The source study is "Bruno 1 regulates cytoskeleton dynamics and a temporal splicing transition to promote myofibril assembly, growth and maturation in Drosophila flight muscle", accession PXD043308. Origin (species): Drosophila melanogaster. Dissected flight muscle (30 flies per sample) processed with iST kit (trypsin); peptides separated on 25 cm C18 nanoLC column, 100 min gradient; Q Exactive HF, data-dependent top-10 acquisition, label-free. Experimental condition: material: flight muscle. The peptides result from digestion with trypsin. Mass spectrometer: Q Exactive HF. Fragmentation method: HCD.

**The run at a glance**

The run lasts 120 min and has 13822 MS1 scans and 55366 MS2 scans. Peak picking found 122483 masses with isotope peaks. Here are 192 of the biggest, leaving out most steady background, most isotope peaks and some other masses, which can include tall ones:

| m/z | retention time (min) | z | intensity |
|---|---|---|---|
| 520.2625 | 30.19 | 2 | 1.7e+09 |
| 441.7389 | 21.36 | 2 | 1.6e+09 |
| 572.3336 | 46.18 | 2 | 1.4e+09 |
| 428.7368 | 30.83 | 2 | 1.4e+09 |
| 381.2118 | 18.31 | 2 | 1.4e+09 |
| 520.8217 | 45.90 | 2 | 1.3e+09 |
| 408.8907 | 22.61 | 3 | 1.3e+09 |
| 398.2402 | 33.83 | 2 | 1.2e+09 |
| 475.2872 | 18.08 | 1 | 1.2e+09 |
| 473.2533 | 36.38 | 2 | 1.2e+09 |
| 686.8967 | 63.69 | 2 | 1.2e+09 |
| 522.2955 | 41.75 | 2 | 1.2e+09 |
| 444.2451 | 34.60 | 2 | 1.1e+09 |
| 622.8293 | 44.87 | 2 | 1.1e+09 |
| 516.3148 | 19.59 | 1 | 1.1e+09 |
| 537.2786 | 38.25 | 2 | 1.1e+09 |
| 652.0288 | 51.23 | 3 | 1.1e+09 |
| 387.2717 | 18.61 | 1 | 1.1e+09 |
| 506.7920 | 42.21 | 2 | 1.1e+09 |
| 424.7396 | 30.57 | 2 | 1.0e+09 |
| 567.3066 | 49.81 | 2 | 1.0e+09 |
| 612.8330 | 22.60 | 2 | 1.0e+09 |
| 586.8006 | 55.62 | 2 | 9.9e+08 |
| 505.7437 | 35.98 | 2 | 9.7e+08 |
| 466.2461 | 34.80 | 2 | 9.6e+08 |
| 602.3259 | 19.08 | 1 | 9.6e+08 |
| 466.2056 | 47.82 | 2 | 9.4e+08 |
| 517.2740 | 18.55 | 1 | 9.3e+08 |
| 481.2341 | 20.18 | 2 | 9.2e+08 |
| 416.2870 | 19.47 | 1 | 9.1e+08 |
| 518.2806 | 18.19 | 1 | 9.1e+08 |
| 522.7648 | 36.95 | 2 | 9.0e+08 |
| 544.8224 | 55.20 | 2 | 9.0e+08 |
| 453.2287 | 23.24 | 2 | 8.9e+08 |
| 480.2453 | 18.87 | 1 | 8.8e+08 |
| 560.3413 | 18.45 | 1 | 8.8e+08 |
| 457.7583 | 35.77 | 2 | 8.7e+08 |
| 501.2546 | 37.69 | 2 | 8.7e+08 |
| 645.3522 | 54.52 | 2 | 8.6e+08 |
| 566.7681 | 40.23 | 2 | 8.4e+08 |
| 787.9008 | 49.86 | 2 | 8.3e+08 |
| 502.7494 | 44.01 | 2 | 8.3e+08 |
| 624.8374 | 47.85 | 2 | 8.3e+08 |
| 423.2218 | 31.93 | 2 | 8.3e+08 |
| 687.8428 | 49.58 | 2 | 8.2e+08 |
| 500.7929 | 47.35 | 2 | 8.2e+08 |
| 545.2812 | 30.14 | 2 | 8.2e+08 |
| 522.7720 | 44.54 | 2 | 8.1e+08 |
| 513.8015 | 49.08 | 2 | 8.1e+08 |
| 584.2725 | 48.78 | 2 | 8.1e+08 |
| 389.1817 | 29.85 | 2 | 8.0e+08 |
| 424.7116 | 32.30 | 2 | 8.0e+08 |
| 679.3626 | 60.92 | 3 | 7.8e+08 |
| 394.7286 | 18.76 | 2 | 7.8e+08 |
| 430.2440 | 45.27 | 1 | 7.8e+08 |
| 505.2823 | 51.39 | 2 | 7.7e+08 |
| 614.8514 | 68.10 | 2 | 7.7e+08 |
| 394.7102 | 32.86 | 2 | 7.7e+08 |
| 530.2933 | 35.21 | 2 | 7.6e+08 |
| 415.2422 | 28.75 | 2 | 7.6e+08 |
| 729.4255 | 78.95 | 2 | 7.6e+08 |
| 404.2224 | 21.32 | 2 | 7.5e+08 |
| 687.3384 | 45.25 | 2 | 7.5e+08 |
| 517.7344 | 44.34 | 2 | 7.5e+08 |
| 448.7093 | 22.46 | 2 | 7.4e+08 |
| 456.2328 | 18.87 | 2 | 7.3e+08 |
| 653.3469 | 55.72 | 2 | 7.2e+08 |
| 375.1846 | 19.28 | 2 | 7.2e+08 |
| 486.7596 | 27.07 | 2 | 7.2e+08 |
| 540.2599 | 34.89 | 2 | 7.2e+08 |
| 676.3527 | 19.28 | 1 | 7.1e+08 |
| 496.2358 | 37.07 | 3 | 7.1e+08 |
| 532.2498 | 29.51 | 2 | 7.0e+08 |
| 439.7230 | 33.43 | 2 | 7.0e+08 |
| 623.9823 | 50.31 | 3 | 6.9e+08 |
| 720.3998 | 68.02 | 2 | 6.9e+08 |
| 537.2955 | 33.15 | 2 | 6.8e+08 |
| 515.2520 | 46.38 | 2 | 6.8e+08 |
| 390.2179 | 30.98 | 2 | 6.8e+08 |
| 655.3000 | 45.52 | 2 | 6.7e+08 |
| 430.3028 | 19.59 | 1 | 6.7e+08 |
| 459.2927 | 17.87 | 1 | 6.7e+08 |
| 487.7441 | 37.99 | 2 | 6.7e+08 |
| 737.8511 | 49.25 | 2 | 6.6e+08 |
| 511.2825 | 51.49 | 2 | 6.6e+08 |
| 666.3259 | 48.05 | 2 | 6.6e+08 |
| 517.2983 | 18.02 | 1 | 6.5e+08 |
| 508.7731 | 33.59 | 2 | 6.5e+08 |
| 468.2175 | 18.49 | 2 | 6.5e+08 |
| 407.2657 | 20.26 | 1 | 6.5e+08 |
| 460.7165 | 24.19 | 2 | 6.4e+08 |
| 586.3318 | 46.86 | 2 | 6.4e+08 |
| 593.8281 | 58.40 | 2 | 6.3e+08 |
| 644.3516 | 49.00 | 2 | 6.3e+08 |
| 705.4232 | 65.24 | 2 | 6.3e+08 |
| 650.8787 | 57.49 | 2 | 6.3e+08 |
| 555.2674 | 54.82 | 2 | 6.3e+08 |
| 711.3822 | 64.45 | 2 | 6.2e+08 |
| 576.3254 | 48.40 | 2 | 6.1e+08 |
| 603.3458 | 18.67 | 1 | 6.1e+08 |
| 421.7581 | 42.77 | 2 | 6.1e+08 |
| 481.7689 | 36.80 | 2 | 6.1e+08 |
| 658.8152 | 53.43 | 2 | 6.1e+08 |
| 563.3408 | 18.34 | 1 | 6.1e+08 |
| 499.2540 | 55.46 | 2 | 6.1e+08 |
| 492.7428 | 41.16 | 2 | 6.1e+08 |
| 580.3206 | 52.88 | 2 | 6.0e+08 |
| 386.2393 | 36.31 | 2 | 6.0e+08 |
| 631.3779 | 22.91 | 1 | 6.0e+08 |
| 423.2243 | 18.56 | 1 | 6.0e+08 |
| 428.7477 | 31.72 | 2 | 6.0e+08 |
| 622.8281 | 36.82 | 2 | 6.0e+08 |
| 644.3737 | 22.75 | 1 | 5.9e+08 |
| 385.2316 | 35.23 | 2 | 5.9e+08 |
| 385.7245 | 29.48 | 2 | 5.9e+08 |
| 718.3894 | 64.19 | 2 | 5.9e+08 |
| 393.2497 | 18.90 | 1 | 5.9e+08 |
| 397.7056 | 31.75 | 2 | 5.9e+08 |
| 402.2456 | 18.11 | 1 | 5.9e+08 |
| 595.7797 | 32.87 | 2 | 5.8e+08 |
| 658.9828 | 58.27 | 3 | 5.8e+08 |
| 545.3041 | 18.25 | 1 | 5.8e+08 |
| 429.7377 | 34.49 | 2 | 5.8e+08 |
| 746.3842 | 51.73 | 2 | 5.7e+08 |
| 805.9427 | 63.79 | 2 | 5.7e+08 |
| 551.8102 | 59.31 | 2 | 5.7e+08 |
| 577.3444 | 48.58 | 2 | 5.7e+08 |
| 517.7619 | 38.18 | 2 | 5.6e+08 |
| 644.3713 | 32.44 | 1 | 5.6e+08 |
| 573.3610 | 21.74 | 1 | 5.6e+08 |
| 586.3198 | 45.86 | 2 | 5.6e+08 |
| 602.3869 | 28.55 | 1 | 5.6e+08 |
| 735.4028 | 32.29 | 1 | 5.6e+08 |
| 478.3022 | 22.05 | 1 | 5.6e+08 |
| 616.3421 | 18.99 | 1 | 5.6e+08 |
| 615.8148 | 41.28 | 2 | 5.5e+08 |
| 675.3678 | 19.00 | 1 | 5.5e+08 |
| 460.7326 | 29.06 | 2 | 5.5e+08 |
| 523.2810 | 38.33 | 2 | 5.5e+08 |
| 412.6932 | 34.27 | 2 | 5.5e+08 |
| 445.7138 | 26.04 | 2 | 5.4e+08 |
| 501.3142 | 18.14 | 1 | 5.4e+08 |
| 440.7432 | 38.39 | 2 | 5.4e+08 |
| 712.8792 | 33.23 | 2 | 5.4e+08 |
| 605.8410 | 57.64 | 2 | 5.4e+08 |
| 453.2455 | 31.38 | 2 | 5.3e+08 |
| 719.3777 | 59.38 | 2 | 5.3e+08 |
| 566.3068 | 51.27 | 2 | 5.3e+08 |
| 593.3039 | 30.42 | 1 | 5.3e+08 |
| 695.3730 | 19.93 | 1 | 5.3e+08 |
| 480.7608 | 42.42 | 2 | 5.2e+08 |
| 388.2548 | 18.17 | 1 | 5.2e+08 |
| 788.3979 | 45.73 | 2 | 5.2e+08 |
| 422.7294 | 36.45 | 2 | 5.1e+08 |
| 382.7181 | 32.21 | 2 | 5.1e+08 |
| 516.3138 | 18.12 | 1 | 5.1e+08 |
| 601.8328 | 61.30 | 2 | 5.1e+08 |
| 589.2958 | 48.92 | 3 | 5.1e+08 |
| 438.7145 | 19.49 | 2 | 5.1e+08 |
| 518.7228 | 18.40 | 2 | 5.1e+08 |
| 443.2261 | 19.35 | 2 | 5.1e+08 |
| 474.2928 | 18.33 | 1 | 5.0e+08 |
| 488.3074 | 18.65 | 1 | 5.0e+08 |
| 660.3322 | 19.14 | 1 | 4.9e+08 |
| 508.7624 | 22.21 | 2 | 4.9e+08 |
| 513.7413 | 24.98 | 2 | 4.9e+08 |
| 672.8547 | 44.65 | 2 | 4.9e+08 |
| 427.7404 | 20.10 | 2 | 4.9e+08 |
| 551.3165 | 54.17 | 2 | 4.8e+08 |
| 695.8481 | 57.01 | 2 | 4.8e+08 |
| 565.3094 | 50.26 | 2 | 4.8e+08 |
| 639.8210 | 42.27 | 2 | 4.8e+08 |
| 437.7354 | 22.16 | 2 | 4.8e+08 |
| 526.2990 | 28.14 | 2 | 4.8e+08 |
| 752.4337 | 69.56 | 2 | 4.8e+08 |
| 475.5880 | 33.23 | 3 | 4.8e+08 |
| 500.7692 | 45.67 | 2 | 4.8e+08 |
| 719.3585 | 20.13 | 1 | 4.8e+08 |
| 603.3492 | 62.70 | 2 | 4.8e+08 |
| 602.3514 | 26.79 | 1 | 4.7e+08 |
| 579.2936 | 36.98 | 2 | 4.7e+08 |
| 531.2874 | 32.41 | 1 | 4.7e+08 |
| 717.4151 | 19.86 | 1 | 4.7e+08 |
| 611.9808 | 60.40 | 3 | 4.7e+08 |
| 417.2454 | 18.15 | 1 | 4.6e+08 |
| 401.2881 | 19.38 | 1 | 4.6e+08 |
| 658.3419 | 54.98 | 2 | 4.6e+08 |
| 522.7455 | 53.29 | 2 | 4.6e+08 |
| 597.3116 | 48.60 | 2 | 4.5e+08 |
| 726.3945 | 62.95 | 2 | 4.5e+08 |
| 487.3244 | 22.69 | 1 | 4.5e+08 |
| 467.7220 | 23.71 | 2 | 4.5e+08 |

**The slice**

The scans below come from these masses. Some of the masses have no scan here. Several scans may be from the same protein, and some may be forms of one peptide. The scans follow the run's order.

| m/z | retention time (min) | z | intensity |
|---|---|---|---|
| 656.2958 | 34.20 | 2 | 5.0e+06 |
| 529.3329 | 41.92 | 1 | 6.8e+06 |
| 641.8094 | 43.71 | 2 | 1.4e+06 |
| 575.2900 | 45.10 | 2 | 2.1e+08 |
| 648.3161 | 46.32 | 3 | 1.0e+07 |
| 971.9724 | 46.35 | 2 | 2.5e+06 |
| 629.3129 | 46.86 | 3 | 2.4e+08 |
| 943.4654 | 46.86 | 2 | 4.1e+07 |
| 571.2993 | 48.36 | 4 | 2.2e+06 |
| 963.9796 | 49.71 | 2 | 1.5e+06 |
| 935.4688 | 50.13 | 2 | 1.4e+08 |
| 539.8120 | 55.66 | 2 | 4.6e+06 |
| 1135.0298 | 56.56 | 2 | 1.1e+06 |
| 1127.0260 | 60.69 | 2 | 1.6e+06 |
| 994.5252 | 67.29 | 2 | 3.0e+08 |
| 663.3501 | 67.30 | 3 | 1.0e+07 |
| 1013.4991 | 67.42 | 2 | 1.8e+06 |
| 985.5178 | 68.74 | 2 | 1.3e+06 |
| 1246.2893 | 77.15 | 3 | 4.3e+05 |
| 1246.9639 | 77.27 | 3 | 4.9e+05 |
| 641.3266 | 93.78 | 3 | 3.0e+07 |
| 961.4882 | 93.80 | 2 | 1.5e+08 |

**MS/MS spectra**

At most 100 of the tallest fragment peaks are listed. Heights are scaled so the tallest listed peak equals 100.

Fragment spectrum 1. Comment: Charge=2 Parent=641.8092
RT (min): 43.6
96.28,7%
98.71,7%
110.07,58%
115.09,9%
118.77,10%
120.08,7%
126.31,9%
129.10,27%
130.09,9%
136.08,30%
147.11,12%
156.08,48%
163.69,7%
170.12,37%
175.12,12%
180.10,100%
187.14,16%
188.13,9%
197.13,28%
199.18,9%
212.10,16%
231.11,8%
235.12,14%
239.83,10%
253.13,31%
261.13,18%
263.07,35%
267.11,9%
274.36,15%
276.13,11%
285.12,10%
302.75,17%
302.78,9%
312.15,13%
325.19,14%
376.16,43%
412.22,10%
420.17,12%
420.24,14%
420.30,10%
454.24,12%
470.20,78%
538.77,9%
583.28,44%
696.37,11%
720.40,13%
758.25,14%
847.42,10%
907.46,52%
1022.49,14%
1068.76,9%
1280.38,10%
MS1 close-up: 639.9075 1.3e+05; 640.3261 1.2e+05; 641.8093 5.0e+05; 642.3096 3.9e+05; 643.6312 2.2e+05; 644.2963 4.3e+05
Matched peaks: y4 = 470.20 | Imm-H = 110.07 | y8 = 907.46 | y1 = 156.08 | y5 = 583.28 | b3 = 376.16 | b2-CH4SO = 197.13 | b2 = 261.13 | int. PNI = 325.19 | y9 = 1022.49 | b3-CH4SO = 312.15 | y8^2 = 454.24 | y6 = 696.37 | y2 = 285.12 | y2-H2O = 267.11
Possible sequences:
1. IM[+15.9949]DPNIIGQEH	99%
Protein: ATP synthase subunit beta, mitochondrial (ATPsynbeta, Q05825)

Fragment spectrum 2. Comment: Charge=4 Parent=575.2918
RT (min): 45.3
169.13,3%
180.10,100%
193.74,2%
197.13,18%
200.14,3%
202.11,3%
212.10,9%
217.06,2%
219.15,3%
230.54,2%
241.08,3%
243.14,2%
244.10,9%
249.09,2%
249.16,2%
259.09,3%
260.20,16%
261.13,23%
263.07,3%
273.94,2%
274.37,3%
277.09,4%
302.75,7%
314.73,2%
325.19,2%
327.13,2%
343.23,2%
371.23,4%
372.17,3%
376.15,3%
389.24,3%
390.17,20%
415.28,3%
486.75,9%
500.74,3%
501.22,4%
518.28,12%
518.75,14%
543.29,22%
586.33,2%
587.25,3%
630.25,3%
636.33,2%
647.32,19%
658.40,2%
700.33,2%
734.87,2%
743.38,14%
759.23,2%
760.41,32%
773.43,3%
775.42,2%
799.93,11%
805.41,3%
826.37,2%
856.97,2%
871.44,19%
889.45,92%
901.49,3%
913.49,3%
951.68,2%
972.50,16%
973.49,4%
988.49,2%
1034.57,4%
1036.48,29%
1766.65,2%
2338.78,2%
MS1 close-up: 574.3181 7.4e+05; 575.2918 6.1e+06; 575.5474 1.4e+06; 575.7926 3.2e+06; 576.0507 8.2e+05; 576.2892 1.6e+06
Matched peaks: b2 = 261.13 | b2-CH4SO = 197.13 | y13^2 = 743.38 | y14^2 = 799.93 | y9 = 1034.57 | b5 = 587.25 | b3 = 376.15 | y16^2 = 913.49 | b6 = 700.33 | y10^2 = 586.33 | y6 = 658.40 | y13-NH3^2 = 734.87
Possible sequences:
1. IM[+15.9949]DPNIIGQEHYNVARGVQK	90%
Protein: ATP synthase subunit beta, mitochondrial (ATPsynbeta, Q05825)
Probable co-eluting peptide: IM[+15.9949]ELEEELK/2 at m/z 575.29, with y2 = 260.20 | y3 = 389.24 | b3 = 390.17 | y4 = 518.28 | y5 = 647.32 | y6 = 760.41 | y7 = 889.45 | y8 = 1036.48

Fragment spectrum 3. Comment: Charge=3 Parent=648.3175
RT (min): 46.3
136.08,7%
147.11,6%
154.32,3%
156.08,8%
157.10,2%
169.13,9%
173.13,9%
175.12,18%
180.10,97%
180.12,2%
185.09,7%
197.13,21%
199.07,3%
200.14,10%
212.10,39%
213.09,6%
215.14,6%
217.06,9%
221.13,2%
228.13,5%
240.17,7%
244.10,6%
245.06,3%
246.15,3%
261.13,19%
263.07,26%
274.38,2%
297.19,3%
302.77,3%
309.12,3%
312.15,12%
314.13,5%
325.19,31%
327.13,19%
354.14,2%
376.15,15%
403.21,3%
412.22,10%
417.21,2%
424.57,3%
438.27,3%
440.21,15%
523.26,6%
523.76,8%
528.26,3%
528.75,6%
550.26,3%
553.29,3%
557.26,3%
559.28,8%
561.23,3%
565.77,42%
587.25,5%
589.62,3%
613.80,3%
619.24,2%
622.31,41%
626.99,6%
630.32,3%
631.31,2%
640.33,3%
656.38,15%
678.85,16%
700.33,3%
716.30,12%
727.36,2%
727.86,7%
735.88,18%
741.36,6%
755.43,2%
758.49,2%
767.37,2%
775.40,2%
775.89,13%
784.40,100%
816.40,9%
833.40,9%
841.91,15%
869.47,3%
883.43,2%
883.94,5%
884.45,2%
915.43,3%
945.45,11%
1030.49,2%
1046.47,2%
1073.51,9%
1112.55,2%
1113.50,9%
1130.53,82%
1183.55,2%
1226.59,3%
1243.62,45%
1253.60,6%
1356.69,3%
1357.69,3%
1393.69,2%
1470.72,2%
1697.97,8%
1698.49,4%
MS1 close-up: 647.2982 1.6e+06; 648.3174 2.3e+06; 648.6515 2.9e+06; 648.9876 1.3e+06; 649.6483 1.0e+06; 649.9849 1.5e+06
Relative to scan 2, this peptide measures about 355.21 Da lighter. The peaks in common include that scan's b2, b3, b5 and b6. Moved by the same mass, divided by the ion's charge: that scan's y13^2 to 565.77 (y9^2 here), y14^2 to 622.31 (y10^2 here), y16^2 to 735.88 (y12^2 here).
Matched peaks: y13^2 = 784.40 | y9 = 1130.53 | y10 = 1243.62 | y9^2 = 565.77 | y10^2 = 622.31 | int. PN = 212.10 | int. PNI = 325.19 | int. M[+15.9949]D = 263.07 | b2-CH4SO = 197.13 | b2 = 261.13 | int. DPN = 327.13 | y12^2 = 735.88 | y1 = 175.12 | y11^2 = 678.85 | b3 = 376.15 | int. DPNI = 440.21 | y14^2 = 841.91 | y13-NH3^2 = 775.89 | b3-CH4SO = 312.15 | y7 = 945.45 | int. NI-CO = 200.14 | y8 = 1073.51 | y14-NH3^2 = 833.40 | y9-NH3 = 1113.50 | y6 = 816.40 | Imm-Y = 136.08 | int. DP-CO = 185.09 | y8-NH3^2 = 528.75 | int. DP = 213.09 | precursor-CH4SO^3 = 626.99 | int. NI = 228.13 | b5 = 587.25 | y11 13C = 1357.69 | y11 = 1356.69 | y2 = 246.15 | b6 = 700.33 | y9-NH3^2 = 557.26 | int. PNII = 438.27 | y15^2 = 915.43 | y10-NH3^2 = 613.80 | y8-H2O^2 = 528.26 | y10-NH3 = 1226.59 | y12-NH3^2 = 727.36 | y13-H2O^2 = 775.40 | y15-CH4SO^2 = 883.43 | y12 = 1470.72
Possible sequences:
1. IM[+15.9949]DPNIIGQEH[+57.0215]YNVAR	70%
Protein: ATP synthase subunit beta, mitochondrial (ATPsynbeta, Q05825), if the peptide is right

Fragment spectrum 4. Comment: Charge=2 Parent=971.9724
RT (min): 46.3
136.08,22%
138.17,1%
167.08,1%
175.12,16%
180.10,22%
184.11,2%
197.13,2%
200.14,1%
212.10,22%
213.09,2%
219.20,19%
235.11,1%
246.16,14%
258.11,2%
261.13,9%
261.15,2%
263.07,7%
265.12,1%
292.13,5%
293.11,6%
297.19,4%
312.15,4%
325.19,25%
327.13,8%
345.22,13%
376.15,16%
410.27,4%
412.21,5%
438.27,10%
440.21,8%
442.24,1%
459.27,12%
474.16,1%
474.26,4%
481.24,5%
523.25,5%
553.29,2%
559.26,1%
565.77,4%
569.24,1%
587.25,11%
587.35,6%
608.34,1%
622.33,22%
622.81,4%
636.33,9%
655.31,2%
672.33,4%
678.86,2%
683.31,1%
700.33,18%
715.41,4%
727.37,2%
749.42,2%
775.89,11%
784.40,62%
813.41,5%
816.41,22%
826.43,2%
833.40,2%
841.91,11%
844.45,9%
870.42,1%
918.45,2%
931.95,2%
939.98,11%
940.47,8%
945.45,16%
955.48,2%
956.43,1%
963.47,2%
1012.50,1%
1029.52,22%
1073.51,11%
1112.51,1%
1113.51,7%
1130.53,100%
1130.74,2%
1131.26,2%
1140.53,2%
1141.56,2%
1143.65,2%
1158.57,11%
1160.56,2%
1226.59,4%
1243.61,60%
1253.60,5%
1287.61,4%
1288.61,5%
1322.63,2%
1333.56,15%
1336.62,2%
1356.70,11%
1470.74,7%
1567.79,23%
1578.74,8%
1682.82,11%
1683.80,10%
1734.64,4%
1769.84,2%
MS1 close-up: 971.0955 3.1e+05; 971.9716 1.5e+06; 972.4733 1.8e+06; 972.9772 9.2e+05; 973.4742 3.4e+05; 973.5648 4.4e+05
Compared with scan 2, the neutral mass is about 355.21 Da lighter. The peaks in common include that scan's b2, b3, b5 and b6. Shifted by that mass, divided by the ion's charge: scan 2's y13^2 to 565.77 (y9^2 here).
Matched peaks: y9 = 1130.53 | y13^2 = 784.40 | y10 = 1243.61 | int. PNI = 325.19 | y13 = 1567.79 | Imm-Y = 136.08 | y6 = 816.41 | int. PN = 212.10 | y5 = 622.33 | b6 = 700.33 | y1 = 175.12 | b3 = 376.15 | y7 = 945.45 | y2 = 246.16 | y3 = 345.22 | y4 = 459.27 | y14 = 1682.82 | y11 = 1356.70 | y8 = 1073.51 | y13-NH3^2 = 775.89 | b5 = 587.25 | y14^2 = 841.91 | int. PNII = 438.27 | b6-CH4SO = 636.33 | b2 = 261.13 | int. DPNI = 440.21 | int. DPN = 327.13 | y12 = 1470.74 | int. M[+15.9949]D = 263.07 | y9-NH3 = 1113.51 | b7 = 813.41 | b5-CH4SO = 523.25 | y9^2 = 565.77 | a6 = 672.33 | y10-NH3 = 1226.59 | b3-CH4SO = 312.15 | b2-CH4SO = 197.13 | int. QE = 258.11 | b7-CH4SO = 749.42 | int. DP = 213.09 | y14-NH3^2 = 833.40 | int. PN-CO = 184.11 | y4-NH3 = 442.24 | a5 = 559.26 | int. M[+15.9949]DPN = 474.16 | y9-H2O = 1112.51 | b6-NH3 = 683.31 | b5-H2O = 569.24
Possible sequences:
1. IM[+15.9949]DPNIIGQEH[+57.0215]YNVAR	90%
Protein: ATP synthase subunit beta, mitochondrial (ATPsynbeta, Q05825)

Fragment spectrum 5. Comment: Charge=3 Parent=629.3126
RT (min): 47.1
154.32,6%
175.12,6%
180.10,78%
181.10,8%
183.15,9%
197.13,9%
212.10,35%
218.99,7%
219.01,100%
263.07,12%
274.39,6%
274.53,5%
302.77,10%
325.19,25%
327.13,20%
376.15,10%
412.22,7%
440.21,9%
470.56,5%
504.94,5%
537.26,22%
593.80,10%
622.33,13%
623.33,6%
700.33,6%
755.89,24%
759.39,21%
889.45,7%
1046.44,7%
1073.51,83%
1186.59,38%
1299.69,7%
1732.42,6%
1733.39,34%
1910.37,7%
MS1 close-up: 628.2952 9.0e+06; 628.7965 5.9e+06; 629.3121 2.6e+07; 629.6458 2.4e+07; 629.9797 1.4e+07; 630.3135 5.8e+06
Relative to scan 4, the neutral mass is about 57.01 Da lighter. The peaks in common include scan 4's b3, b6, y1 and y5. Shifted by that mass, divided by the ion's charge: that scan's y6 to 759.39, y9 to 1073.51, y9^2 to 537.26, y10 to 1186.59, y11 to 1299.69.
Matched peaks: y9 = 1073.51 | y10 = 1186.59 | int. PNI = 325.19 | y13^2 = 755.89 | y9^2 = 537.26 | y6 = 759.39 | int. DPN = 327.13 | y5 = 622.33 | b3 = 376.15 | y10^2 = 593.80 | int. DPNI = 440.21 | b2-CH4SO = 197.13 | y11 = 1299.69 | b6 = 700.33 | y1 = 175.12
Possible sequences:
1. IM[+15.9949]DPNIIGQEHYNVAR	90%
Protein: ATP synthase subunit beta, mitochondrial (ATPsynbeta, Q05825)

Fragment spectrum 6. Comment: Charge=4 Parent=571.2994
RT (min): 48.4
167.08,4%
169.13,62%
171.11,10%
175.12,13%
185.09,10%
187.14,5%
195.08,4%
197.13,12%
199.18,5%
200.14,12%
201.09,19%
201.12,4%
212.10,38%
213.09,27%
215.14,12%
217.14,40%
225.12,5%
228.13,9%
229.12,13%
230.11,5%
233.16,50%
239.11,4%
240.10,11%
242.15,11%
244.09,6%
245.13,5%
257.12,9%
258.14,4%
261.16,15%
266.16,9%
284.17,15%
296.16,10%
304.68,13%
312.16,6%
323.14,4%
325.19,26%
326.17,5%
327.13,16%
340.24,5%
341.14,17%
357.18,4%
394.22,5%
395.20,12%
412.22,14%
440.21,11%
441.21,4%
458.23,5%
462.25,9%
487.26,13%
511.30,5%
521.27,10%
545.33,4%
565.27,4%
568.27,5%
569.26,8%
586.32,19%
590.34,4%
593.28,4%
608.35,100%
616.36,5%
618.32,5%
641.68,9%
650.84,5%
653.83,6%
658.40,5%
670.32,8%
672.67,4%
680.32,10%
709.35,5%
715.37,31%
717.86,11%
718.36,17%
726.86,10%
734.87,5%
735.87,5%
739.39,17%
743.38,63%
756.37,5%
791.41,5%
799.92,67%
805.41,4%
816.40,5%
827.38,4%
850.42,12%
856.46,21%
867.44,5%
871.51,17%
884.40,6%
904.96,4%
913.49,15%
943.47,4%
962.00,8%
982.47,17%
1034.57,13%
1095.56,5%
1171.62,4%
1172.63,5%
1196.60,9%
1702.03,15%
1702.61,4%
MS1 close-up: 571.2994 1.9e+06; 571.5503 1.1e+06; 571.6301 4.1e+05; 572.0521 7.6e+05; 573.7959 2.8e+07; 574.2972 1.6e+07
Relative to scan 2, the neutral mass is about 15.97 Da lighter. Recurring here: scan 2's y6, y9, y10^2, y13^2, y14^2 and y16^2.
Matched peaks: y14^2 = 799.92 | y13^2 = 743.38 | a2 = 217.14 | int. PNI = 325.19 | y15^2 = 856.46 | y10^2 = 586.32 | y8 = 871.51 | int. DPN = 327.13 | y16^2 = 913.49 | y9 = 1034.57 | int. DPNI = 440.21 | y17^3 = 641.68 | y17^2 = 962.00 | y14-NH3^2 = 791.41 | b2 = 245.13 | y11^2 = 650.84 | y6 = 658.40 | y10 13C = 1172.63 | y13-NH3^2 = 734.87 | y2-NH3 = 258.14 | y10 = 1171.62 | y16-NH3^2 = 904.96
Possible sequences:
1. IMDPNIIGQEHYNVARGVQK	99%
Protein: ATP synthase subunit beta, mitochondrial (ATPsynbeta, Q05825)

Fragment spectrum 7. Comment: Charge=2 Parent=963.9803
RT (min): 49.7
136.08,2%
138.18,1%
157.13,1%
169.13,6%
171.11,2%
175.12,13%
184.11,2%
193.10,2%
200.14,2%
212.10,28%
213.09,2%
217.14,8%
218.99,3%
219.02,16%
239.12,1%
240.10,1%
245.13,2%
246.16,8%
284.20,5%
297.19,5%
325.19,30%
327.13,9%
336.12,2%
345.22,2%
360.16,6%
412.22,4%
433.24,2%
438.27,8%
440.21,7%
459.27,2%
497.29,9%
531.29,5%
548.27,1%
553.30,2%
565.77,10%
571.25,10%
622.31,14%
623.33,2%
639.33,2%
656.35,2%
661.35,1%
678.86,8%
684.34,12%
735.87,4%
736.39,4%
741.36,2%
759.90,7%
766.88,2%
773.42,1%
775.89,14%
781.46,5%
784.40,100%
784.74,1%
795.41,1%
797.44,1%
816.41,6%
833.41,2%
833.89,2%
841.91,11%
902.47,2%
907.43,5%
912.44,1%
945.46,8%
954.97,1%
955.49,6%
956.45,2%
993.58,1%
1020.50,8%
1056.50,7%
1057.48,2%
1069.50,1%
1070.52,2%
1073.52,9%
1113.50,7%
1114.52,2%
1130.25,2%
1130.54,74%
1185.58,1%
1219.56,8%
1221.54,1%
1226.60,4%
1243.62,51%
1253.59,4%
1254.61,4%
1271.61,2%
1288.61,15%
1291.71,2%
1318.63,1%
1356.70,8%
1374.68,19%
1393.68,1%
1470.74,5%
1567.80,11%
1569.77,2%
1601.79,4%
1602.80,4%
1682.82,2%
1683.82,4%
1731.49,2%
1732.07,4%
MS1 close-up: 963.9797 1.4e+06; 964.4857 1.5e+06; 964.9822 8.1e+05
Compared with scan 4, this peptide measures about 15.98 Da lighter. The peaks in common include scan 4's y9^2, y10, y11, y12, y13, y13^2, y14 and y14^2. Moved by the same mass: scan 4's b3 to 360.16, b5 to 571.25, b6 to 684.34.
Matched peaks: y13^2 = 784.40 | y9 = 1130.54 | y10 = 1243.62 | int. PNI = 325.19 | int. PN = 212.10 | b11-NH3 = 1288.61 | y10^2 = 622.31 | y13-NH3^2 = 775.89 | y1 = 175.12 | b6 = 684.34 | y13 = 1567.80 | y14^2 = 841.91 | b5 = 571.25 | y9^2 = 565.77 | int. DPN = 327.13 | y8 = 1073.52 | y2 = 246.16 | y11 = 1356.70 | y7 = 945.46 | a2 = 217.14 | y11^2 = 678.86 | int. PNII = 438.27 | int. DPNI = 440.21 | y8-NH3 = 1056.50 | y9-NH3 = 1113.50 | y6 = 816.41 | b3 = 360.16 | int. IIG = 284.20 | y15^2 = 907.43 | y12 = 1470.74 | y12^2 = 735.87 | y10-NH3 = 1226.60 | y14 13C = 1683.82 | y14 = 1682.82 | a6 = 656.35 | Imm-Y = 136.08 | int. DP = 213.09 | y4 = 459.27 | b2 = 245.13 | int. PN-CO = 184.11 | y3 = 345.22 | int. IG = 171.11 | y14-NH3^2 = 833.41 | precursor-H2O^2 = 954.97
Possible sequences:
1. IMDPNIIGQEH[+57.0215]YNVAR	70%
Protein: ATP synthase subunit beta, mitochondrial (ATPsynbeta, Q05825), if the peptide is right

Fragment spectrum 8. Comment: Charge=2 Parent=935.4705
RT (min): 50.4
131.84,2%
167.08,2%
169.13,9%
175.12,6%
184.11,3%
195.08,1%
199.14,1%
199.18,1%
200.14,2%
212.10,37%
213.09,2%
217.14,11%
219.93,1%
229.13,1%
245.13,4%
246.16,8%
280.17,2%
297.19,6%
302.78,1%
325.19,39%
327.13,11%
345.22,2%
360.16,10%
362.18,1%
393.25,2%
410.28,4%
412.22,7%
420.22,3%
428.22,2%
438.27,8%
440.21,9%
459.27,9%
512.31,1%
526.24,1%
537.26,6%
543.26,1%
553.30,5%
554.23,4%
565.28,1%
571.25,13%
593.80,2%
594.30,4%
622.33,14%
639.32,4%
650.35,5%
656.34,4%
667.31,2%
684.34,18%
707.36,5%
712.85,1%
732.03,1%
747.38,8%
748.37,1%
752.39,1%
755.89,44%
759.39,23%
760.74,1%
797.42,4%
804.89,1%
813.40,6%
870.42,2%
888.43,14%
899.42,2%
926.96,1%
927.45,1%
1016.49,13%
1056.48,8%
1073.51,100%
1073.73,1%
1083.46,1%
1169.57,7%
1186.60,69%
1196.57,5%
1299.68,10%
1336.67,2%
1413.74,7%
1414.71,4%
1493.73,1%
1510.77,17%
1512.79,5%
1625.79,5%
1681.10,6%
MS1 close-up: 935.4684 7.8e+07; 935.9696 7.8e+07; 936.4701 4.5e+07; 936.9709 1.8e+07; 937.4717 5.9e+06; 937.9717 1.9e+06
Against scan 5, this peptide measures about 15.99 Da lighter. Shared peaks include scan 5's y5, y6, y9, y9^2, y10, y10^2, y11 and y13^2. Moved by the same mass: scan 5's b3 to 360.16, b6 to 684.34.
Matched peaks: y9 = 1073.51 | y10 = 1186.60 | y13^2 = 755.89 | int. PNI = 325.19 | int. PN = 212.10 | y6 = 759.39 | b6 = 684.34 | y13 = 1510.77 | y7 = 888.43 | y5 = 622.33 | b5 = 571.25 | y8 = 1016.49 | int. DPN = 327.13 | a2 = 217.14 | b3 = 360.16 | y11 = 1299.68 | y4 = 459.27 | int. DPNI = 440.21 | y9-NH3 = 1056.48 | int. PNII = 438.27 | y13-NH3^2 = 747.38 | y2 = 246.16 | y10-NH3 = 1169.57 | y1 = 175.12 | y9^2 = 537.26 | y14^2 = 813.40 | y14 = 1625.79 | y12^2 = 707.36 | y11^2 = 650.35 | b5-NH3 = 554.23 | b7 = 797.42 | a6 = 656.34 | b2 = 245.13 | int. PN-CO = 184.11 | y3 = 345.22 | int. DP = 213.09 | y10^2 = 593.80 | b6-NH3 = 667.31 | y7-H2O = 870.42 | y14-NH3^2 = 804.89 | a5 = 543.26 | precursor-NH3^2 = 926.96 | y2-NH3 = 229.13
Possible sequences:
1. IMDPNIIGQEHYNVAR	99%
Protein: ATP synthase subunit beta, mitochondrial (ATPsynbeta, Q05825)

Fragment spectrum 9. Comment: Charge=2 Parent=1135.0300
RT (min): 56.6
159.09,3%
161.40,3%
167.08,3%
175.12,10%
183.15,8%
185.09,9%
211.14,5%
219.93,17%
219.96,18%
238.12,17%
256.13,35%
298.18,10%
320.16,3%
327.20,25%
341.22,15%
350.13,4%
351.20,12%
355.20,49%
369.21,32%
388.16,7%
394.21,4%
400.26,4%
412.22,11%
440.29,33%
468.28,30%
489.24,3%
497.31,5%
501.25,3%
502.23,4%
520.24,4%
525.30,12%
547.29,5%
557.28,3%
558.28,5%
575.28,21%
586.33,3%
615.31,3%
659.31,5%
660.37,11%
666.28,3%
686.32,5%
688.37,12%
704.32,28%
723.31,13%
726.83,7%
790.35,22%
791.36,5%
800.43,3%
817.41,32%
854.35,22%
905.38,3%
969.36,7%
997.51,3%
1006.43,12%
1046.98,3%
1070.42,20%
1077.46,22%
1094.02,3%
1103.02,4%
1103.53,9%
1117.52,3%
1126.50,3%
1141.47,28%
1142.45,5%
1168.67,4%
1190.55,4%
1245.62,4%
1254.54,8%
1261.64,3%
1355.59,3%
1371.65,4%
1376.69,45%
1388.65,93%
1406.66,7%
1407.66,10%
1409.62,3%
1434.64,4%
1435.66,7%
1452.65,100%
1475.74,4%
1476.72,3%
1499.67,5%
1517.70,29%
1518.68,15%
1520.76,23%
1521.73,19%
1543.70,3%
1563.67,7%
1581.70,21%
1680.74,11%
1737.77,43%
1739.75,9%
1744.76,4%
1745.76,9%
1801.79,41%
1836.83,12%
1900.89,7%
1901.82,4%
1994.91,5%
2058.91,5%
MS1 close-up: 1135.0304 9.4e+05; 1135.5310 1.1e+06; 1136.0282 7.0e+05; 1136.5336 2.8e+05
Matched peaks: y13 = 1452.65 | y13-CH4SO = 1388.65 | int. PSAV = 355.20 | y16-CH4SO = 1737.77 | y16 = 1801.79 | int. PSA = 256.13 | a5 = 440.29 | b4 = 369.21 | b8 = 817.41 | b5 = 468.28 | y10 = 1141.47 | y7 = 854.35 | y10-CH4SO = 1077.46 | int. PSAVGY = 575.28 | y14 = 1581.70 | y9 = 1070.42 | int. PSA-H2O = 238.12 | a4 = 341.22 | y6 = 723.31 | b7 = 688.37 | y9-CH4SO = 1006.43 | b4-H2O = 351.20 | b6 = 525.30 | int. PSAVG = 412.22 | a7 = 660.37 | y1 = 175.12 | b3 = 298.18 | precursor-CH4SO^2 13C = 1103.53 | y11 = 1254.54 | a2 = 183.15 | y8 = 969.36 | y14-H2O = 1563.67 | y13^2 = 726.83 | b2 = 211.14 | y6-CH4SO = 659.31 | y19 = 2058.91 | y14^2 = 791.36 | y19-CH4SO = 1994.91 | a6 = 497.31 | int. GYQ[+0.9840] = 350.13 | y15 = 1744.76 | precursor-CH4SO^2 = 1103.02 | y11-CH4SO = 1190.55 | y13-H2O = 1434.64 | y12 = 1355.59 | int. VGY = 320.16 | y5 = 666.28 | precursor-NH3^2 = 1126.50 | y8-CH4SO = 905.38 | b10-H2O = 997.51
Possible sequences:
1. IPSAVGYQ[+0.9840]PTLATDMGSM[+15.9949]QER	99%
Protein: ATP synthase subunit beta, mitochondrial (ATPsynbeta, Q05825)

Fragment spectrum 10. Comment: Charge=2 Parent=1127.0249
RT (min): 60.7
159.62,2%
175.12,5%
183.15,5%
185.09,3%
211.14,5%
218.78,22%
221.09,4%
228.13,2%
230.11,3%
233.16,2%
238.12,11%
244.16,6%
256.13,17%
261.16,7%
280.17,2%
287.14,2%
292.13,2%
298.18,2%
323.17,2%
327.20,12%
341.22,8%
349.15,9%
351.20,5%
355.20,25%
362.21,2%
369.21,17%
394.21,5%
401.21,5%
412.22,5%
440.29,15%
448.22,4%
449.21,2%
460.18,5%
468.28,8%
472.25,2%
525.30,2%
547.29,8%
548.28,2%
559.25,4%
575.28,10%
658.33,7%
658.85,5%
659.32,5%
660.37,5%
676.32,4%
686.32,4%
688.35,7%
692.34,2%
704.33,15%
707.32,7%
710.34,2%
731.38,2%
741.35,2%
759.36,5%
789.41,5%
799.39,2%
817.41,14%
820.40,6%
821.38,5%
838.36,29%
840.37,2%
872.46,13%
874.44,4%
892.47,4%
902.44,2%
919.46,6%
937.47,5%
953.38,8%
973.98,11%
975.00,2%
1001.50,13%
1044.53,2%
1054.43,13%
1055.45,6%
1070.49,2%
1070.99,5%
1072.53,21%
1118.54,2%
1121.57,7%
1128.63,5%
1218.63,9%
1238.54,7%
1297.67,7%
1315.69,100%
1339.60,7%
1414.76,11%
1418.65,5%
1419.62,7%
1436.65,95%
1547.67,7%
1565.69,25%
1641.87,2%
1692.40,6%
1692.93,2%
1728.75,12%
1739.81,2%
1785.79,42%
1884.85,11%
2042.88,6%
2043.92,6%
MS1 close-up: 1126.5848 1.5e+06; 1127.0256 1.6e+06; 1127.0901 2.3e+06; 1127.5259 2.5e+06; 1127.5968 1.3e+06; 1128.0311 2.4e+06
Against scan 9, this peptide measures about 16.01 Da lighter. Recurring here: that scan's b2, b3, b4, b5, b6, b8 and y1. Moved by the same mass: scan 9's y7 to 838.36, y9 to 1054.43, y11 to 1238.54, y12 to 1339.60, y13 to 1436.65.
Matched peaks: y13 = 1436.65 | y16 = 1785.79 | y7 = 838.36 | int. PSAV = 355.20 | y14 = 1565.69 | b4 = 369.21 | int. PSA = 256.13 | a5 = 440.29 | b8 = 817.41 | y9 = 1054.43 | y15 = 1728.75 | int. PSA-H2O = 238.12 | y17 = 1884.85 | int. PSAVGY = 575.28 | a4 = 341.22 | b5 = 468.28 | y8 = 953.38 | y11 = 1238.54 | y6 = 707.32 | y14-H2O = 1547.67 | y13-NH3 = 1419.62 | y12 = 1339.60 | y1 = 175.12 | y13-H2O = 1418.65 | a2 = 183.15 | b4-H2O = 351.20 | y20^2 13C = 1070.99 | b2 = 211.14 | a8 = 789.41 | y20^2 = 1070.49 | int. VGYQ[+0.9840] = 449.21 | b3 = 298.18 | y2-NH3 = 287.14 | b3-H2O = 280.17 | b8-H2O = 799.39 | b6 = 525.30 | int. AVG = 228.13
Possible sequences:
1. IPSAVGYQ[+0.9840]PTLATDMGSMQER	99%
Protein: ATP synthase subunit beta, mitochondrial (ATPsynbeta, Q05825)

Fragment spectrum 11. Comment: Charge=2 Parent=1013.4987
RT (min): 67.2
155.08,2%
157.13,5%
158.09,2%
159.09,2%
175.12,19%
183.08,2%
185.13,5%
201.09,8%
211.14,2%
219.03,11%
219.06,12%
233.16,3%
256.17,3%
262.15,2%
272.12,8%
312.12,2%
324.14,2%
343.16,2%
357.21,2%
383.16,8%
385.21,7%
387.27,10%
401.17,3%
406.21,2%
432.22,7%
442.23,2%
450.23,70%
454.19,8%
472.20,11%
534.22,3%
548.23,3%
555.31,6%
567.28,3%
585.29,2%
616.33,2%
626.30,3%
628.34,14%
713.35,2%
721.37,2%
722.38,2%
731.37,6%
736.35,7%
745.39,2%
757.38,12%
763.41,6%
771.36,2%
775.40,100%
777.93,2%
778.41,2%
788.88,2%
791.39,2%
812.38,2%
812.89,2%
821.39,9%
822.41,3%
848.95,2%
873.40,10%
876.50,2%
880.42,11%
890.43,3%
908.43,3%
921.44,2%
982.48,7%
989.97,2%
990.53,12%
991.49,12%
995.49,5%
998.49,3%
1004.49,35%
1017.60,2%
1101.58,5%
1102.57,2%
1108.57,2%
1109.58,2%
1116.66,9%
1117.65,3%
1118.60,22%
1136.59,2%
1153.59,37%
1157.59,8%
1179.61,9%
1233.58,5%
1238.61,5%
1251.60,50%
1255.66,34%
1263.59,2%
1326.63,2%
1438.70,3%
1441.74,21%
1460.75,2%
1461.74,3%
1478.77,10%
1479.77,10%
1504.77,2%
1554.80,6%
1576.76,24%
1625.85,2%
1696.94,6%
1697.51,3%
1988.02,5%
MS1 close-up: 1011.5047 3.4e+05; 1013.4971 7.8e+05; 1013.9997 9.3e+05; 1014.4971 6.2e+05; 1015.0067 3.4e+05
Matched peaks: none made
Possible sequences: none found

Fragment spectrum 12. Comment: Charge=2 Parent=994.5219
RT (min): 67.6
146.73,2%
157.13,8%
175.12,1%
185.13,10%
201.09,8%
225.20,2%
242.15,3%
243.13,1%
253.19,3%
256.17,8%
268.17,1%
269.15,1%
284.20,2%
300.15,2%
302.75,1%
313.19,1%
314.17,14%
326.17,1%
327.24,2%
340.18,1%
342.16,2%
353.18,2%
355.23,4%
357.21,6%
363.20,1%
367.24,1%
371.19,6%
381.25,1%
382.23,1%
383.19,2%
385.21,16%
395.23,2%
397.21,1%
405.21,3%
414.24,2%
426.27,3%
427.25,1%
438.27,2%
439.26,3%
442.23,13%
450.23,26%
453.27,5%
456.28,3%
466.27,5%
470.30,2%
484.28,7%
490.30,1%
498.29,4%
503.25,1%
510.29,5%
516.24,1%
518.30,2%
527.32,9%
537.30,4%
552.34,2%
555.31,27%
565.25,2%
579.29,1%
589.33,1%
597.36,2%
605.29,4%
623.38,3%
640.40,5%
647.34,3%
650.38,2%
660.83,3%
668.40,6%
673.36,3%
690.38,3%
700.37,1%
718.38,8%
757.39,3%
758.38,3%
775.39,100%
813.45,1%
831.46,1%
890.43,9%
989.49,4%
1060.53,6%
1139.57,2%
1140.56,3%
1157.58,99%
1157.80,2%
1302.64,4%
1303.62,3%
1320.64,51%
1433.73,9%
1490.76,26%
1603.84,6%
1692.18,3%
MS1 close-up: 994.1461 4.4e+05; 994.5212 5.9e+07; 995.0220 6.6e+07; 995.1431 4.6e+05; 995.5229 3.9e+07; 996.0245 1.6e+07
Matched peaks: y7 = 775.39 | y11 = 1157.58 | y12 = 1320.64 | b6 = 555.31 | y14 = 1490.76 | y4 = 450.23 | b4 = 385.21 | int. IAE = 314.17 | b2 = 185.13 | a6 = 527.32 | y13 = 1433.73 | y8 = 890.43 | a2 = 157.13 | int. AE = 201.09 | b3 = 256.17 | b7 = 668.40 | y10 = 1060.53 | int. AELG = 371.19 | y15 = 1603.84 | a4 = 357.21 | a7 = 640.40 | y9 = 989.49 | y12-H2O = 1302.64 | b6-H2O = 537.30 | b5 = 498.29 | y7-H2O = 757.39 | y12^2 = 660.83 | y12-NH3 = 1303.62 | y11-NH3 = 1140.56 | a5 = 470.30 | y11-H2O = 1139.57 | int. ELG = 300.15 | int. PAVD = 383.19 | b7-H2O = 650.38 | int. LGI = 284.20 | y5 = 565.25 | int. IAEL = 427.25 | y1 = 175.12 | int. PAV = 268.17 | int. EL = 243.13 | y3 = 363.20 | b8 = 831.46 | b8-H2O = 813.45 | y11^2 = 579.29 | int. DPL = 326.17
Possible sequences:
1. AIAELGIYPAVDPLDSTSR	99%
Protein: ATP synthase subunit beta, mitochondrial (ATPsynbeta, Q05825)

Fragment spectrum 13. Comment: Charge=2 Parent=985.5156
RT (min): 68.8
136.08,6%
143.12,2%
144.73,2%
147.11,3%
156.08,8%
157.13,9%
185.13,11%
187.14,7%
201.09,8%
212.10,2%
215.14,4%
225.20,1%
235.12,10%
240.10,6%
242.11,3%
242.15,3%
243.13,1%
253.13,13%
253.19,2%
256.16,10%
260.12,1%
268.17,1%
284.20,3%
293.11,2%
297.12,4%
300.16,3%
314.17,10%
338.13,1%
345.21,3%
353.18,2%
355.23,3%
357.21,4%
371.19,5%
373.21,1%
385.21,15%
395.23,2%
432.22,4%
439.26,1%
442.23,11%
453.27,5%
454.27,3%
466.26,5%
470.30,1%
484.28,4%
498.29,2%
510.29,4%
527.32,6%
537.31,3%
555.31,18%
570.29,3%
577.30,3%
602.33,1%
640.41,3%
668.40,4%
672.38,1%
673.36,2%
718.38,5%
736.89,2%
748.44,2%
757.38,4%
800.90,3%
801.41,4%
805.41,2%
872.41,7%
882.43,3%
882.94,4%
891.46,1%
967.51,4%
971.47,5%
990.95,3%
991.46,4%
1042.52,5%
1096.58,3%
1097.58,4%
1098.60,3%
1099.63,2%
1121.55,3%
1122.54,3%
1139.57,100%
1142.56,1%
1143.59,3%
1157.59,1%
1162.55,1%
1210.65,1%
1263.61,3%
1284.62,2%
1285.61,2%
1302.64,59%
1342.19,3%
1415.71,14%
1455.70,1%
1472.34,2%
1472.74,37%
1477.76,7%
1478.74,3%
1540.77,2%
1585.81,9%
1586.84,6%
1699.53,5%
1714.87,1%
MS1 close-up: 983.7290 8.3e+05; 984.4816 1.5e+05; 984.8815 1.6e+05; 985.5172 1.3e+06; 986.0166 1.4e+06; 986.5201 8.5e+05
Matched peaks: y11 = 1139.57 | y12 = 1302.64 | y14 = 1472.74 | b6 = 555.31 | b4 = 385.21 | y13 = 1415.71 | b2 = 185.13 | b3 = 256.16 | a2 = 157.13 | y15 = 1585.81 | int. AE = 201.09 | y8 = 872.41 | Imm-Y = 136.08 | a6 = 527.32 | y10 = 1042.52 | y9 = 971.47 | int. AELG = 371.19 | int. EL-CO = 215.14 | y7 = 757.38 | y4 = 432.22 | a4 = 357.21 | b7 = 668.40 | b6-H2O = 537.31 | y11-NH3 = 1122.54 | a7 = 640.41 | y11^2 = 570.29 | y11-H2O = 1121.55 | int. ELG = 300.16 | int. LGI = 284.20 | y12-NH3 = 1285.61 | b5 = 498.29 | y12-H2O = 1284.62 | int. EL = 243.13 | y14-NH3 = 1455.70 | y16 = 1714.87 | int. PAV = 268.17 | a5 = 470.30
Possible sequences:
1. AIAELGIYPAVDPLDS[-18.0106]TSR	20%
2. AIAELGIYPAVDPLDSTS[-18.0106]R	20%
3. AIAELGIYPAVD[-18.0106]PLDSTSR	20%
4. AIAELGIYPAVDPLD[-18.0106]STSR	20%
The doubt is over which residue is modified.
Protein: ATP synthase subunit beta, mitochondrial (ATPsynbeta, Q05825), if the peptide is right

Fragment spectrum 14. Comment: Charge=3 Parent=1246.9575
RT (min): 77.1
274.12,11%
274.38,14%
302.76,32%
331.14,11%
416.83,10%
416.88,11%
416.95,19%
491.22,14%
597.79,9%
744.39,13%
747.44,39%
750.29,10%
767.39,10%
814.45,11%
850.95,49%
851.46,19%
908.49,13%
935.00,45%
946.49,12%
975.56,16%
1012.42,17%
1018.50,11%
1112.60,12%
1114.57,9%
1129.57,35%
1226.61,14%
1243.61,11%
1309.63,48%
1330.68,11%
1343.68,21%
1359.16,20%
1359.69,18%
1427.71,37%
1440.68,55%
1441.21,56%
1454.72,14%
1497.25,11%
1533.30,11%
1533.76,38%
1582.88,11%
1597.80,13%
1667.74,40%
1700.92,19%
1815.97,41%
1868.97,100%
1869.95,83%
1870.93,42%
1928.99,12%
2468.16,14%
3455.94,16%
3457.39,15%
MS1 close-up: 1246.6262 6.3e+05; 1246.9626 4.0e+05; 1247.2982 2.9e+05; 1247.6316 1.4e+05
Matched peaks: y18 = 1868.97 | y16^2 = 850.95 | y18^2 = 935.00 | y7 = 747.44 | y29^2 = 1533.76 | y16 = 1700.92 | y9 = 975.56 | y23^2 = 1226.61 | y30^2 = 1597.80 | b8 = 744.39 | y10 = 1112.60
Possible sequences:
1. GSITSVQAIYVPADDLTDPAPATTFAHLDATTVLSR plus an aluminium ion in place of three protons (+23.958 Da), site not determined	40%
Protein: ATP synthase subunit beta, mitochondrial (ATPsynbeta, Q05825), if the peptide is right

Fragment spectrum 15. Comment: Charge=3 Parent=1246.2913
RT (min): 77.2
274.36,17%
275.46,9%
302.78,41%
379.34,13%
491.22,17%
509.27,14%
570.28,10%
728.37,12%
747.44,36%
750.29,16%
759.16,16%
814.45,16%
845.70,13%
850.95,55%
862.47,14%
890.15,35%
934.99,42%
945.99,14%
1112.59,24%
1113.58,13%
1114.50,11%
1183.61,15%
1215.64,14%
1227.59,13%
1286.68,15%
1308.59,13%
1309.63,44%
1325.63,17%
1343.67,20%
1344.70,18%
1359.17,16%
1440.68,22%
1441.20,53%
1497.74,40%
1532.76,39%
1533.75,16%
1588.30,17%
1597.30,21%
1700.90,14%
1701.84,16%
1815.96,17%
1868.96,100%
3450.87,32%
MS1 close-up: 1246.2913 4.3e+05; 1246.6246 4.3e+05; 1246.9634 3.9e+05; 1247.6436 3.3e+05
Matched peaks: y18 = 1868.96 | y16^2 = 850.95 | y25^2 = 1309.63 | y18^2 = 934.99 | y29^2 = 1532.76 | y7 = 747.44 | y10 = 1112.59 | y27^2 = 1440.68 | y30-NH3^2 = 1588.30 | y26^2 = 1359.17 | y8 = 862.47 | y16 = 1700.90
Possible sequences:
1. GSITSVQAIYVPADDLTDPAPATTFAHLDATTVLSR with a sodium ion in place of a proton (+21.982 Da); the site is not settled	40%
Protein: ATP synthase subunit beta, mitochondrial (ATPsynbeta, Q05825), if the peptide is right

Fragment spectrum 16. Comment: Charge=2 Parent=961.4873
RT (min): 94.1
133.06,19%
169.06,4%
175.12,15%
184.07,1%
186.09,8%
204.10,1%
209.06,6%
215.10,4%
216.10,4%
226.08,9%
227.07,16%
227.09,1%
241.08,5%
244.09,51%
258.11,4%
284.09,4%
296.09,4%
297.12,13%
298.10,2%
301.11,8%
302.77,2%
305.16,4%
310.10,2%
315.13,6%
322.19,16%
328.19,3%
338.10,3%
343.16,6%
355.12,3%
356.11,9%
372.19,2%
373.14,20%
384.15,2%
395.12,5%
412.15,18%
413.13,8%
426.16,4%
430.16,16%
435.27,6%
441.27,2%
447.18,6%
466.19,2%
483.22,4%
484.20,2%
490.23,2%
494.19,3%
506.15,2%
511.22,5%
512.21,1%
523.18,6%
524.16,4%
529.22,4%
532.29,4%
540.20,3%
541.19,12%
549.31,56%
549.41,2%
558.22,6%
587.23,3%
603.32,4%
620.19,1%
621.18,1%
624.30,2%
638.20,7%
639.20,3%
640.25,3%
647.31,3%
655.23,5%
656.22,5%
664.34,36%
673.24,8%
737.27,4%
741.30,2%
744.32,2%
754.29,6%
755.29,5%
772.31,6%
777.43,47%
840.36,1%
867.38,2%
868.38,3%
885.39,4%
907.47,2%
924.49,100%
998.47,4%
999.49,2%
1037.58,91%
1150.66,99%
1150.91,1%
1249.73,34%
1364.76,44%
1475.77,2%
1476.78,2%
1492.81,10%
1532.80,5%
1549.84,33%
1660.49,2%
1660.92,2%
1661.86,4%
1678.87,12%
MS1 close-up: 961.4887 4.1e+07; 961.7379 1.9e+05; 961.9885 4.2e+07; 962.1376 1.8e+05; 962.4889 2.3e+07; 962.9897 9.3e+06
Matched peaks: y7 = 924.49 | y9 = 1150.66 | y8 = 1037.58 | y4 = 549.31 | b2 = 244.09 | y6 = 777.43 | y11 = 1364.76 | y5 = 664.34 | y10 = 1249.73 | y13 = 1549.84 | b3 = 373.14 | b4-H2O = 412.15 | b4 = 430.16 | y2 = 322.19 | b2-NH3 = 227.07 | y1 = 175.12 | int. QEG-H2O = 297.12 | y14 = 1678.87 | b5-NH3 = 541.19 | y12 = 1492.81 | b2-H2O = 226.08 | b3-NH3 = 356.11 | int. GQ = 186.09 | b6 = 673.24 | b4-NH3 = 413.13 | int. GQD = 301.11 | int. QEG = 315.13 | int. QDV = 343.16 | b5 = 558.22 | y3 = 435.27 | b7 = 772.31 | b7-H2O = 754.29 | b6-H2O = 655.23 | b6-NH3 = 656.22 | y13-NH3 = 1532.80 | b7-NH3 = 755.29 | int. QE = 258.11 | b8 = 885.39 | a2 = 216.10 | b9 = 998.47 | int. DV = 215.10 | y14-NH3 = 1661.86 | y4-NH3 = 532.29 | y2-NH3 = 305.16 | int. DVL = 328.19 | b3-H2O = 355.12 | b5-H2O = 540.20 | y5-NH3 = 647.31 | b8-H2O = 867.38 | a7 = 744.32 | y7-NH3 = 907.47 | int. FIDN = 490.23 | int. DVLL = 441.27
Possible sequences:
1. DQEGQDVLLFIDNIFR	99%
Protein: ATP synthase subunit beta, mitochondrial (ATPsynbeta, Q05825)

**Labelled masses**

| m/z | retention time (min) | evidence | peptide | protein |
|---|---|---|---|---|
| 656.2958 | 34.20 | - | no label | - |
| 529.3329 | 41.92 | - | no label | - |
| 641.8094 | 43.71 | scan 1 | IM[+15.9949]DPNIIGQEH | ATPsynbeta |
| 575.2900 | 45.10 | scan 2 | IM[+15.9949]DPNIIGQEHYNVARGVQK | ATPsynbeta |
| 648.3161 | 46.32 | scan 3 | IM[+15.9949]DPNIIGQEH[+57.0215]YNVAR (uncertain) | ATPsynbeta, if the peptide is right |
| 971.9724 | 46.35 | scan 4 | IM[+15.9949]DPNIIGQEH[+57.0215]YNVAR | ATPsynbeta |
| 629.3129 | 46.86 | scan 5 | IM[+15.9949]DPNIIGQEHYNVAR | ATPsynbeta |
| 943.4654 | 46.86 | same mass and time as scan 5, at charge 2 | IM[+15.9949]DPNIIGQEHYNVAR | ATPsynbeta |
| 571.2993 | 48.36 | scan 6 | IMDPNIIGQEHYNVARGVQK | ATPsynbeta |
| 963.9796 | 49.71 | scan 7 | IMDPNIIGQEH[+57.0215]YNVAR (uncertain) | ATPsynbeta, if the peptide is right |
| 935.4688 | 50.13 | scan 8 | IMDPNIIGQEHYNVAR | ATPsynbeta |
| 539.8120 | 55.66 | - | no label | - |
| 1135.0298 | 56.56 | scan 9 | IPSAVGYQ[+0.9840]PTLATDMGSM[+15.9949]QER | ATPsynbeta |
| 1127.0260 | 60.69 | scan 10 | IPSAVGYQ[+0.9840]PTLATDMGSMQER | ATPsynbeta |
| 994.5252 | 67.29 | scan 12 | AIAELGIYPAVDPLDSTSR | ATPsynbeta |
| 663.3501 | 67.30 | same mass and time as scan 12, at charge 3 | AIAELGIYPAVDPLDSTSR | ATPsynbeta |
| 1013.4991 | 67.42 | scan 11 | no label | - |
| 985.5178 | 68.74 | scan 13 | AIAELGIYPAVDPLDS[-18.0106]TSR (only a guess) | ATPsynbeta, if the peptide is right |
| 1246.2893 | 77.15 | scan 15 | GSITSVQAIYVPADDLTDPAPATTFAHLDATTVLSR with a sodium ion in place of a proton (+21.982 Da) (unlocalised) (only a guess) | ATPsynbeta, if the peptide is right |
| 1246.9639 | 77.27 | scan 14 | GSITSVQAIYVPADDLTDPAPATTFAHLDATTVLSR with an aluminium ion in place of three protons (+23.958 Da) (unlocalised) (only a guess) | ATPsynbeta, if the peptide is right |
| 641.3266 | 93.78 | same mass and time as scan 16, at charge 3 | DQEGQDVLLFIDNIFR | ATPsynbeta |
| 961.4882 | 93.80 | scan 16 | DQEGQDVLLFIDNIFR | ATPsynbeta |

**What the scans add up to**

- Scans 1, 2, 4, 5, 6, 8, 9, 10, 12 and 16: 6 peptides of ATP synthase subunit beta, mitochondrial (ATPsynbeta, Q05825). These scans cover residues 272-287, 302-322 and 365-403 of its 505 residues. Scans 3, 7, 13, 14 and 15 may belong here too.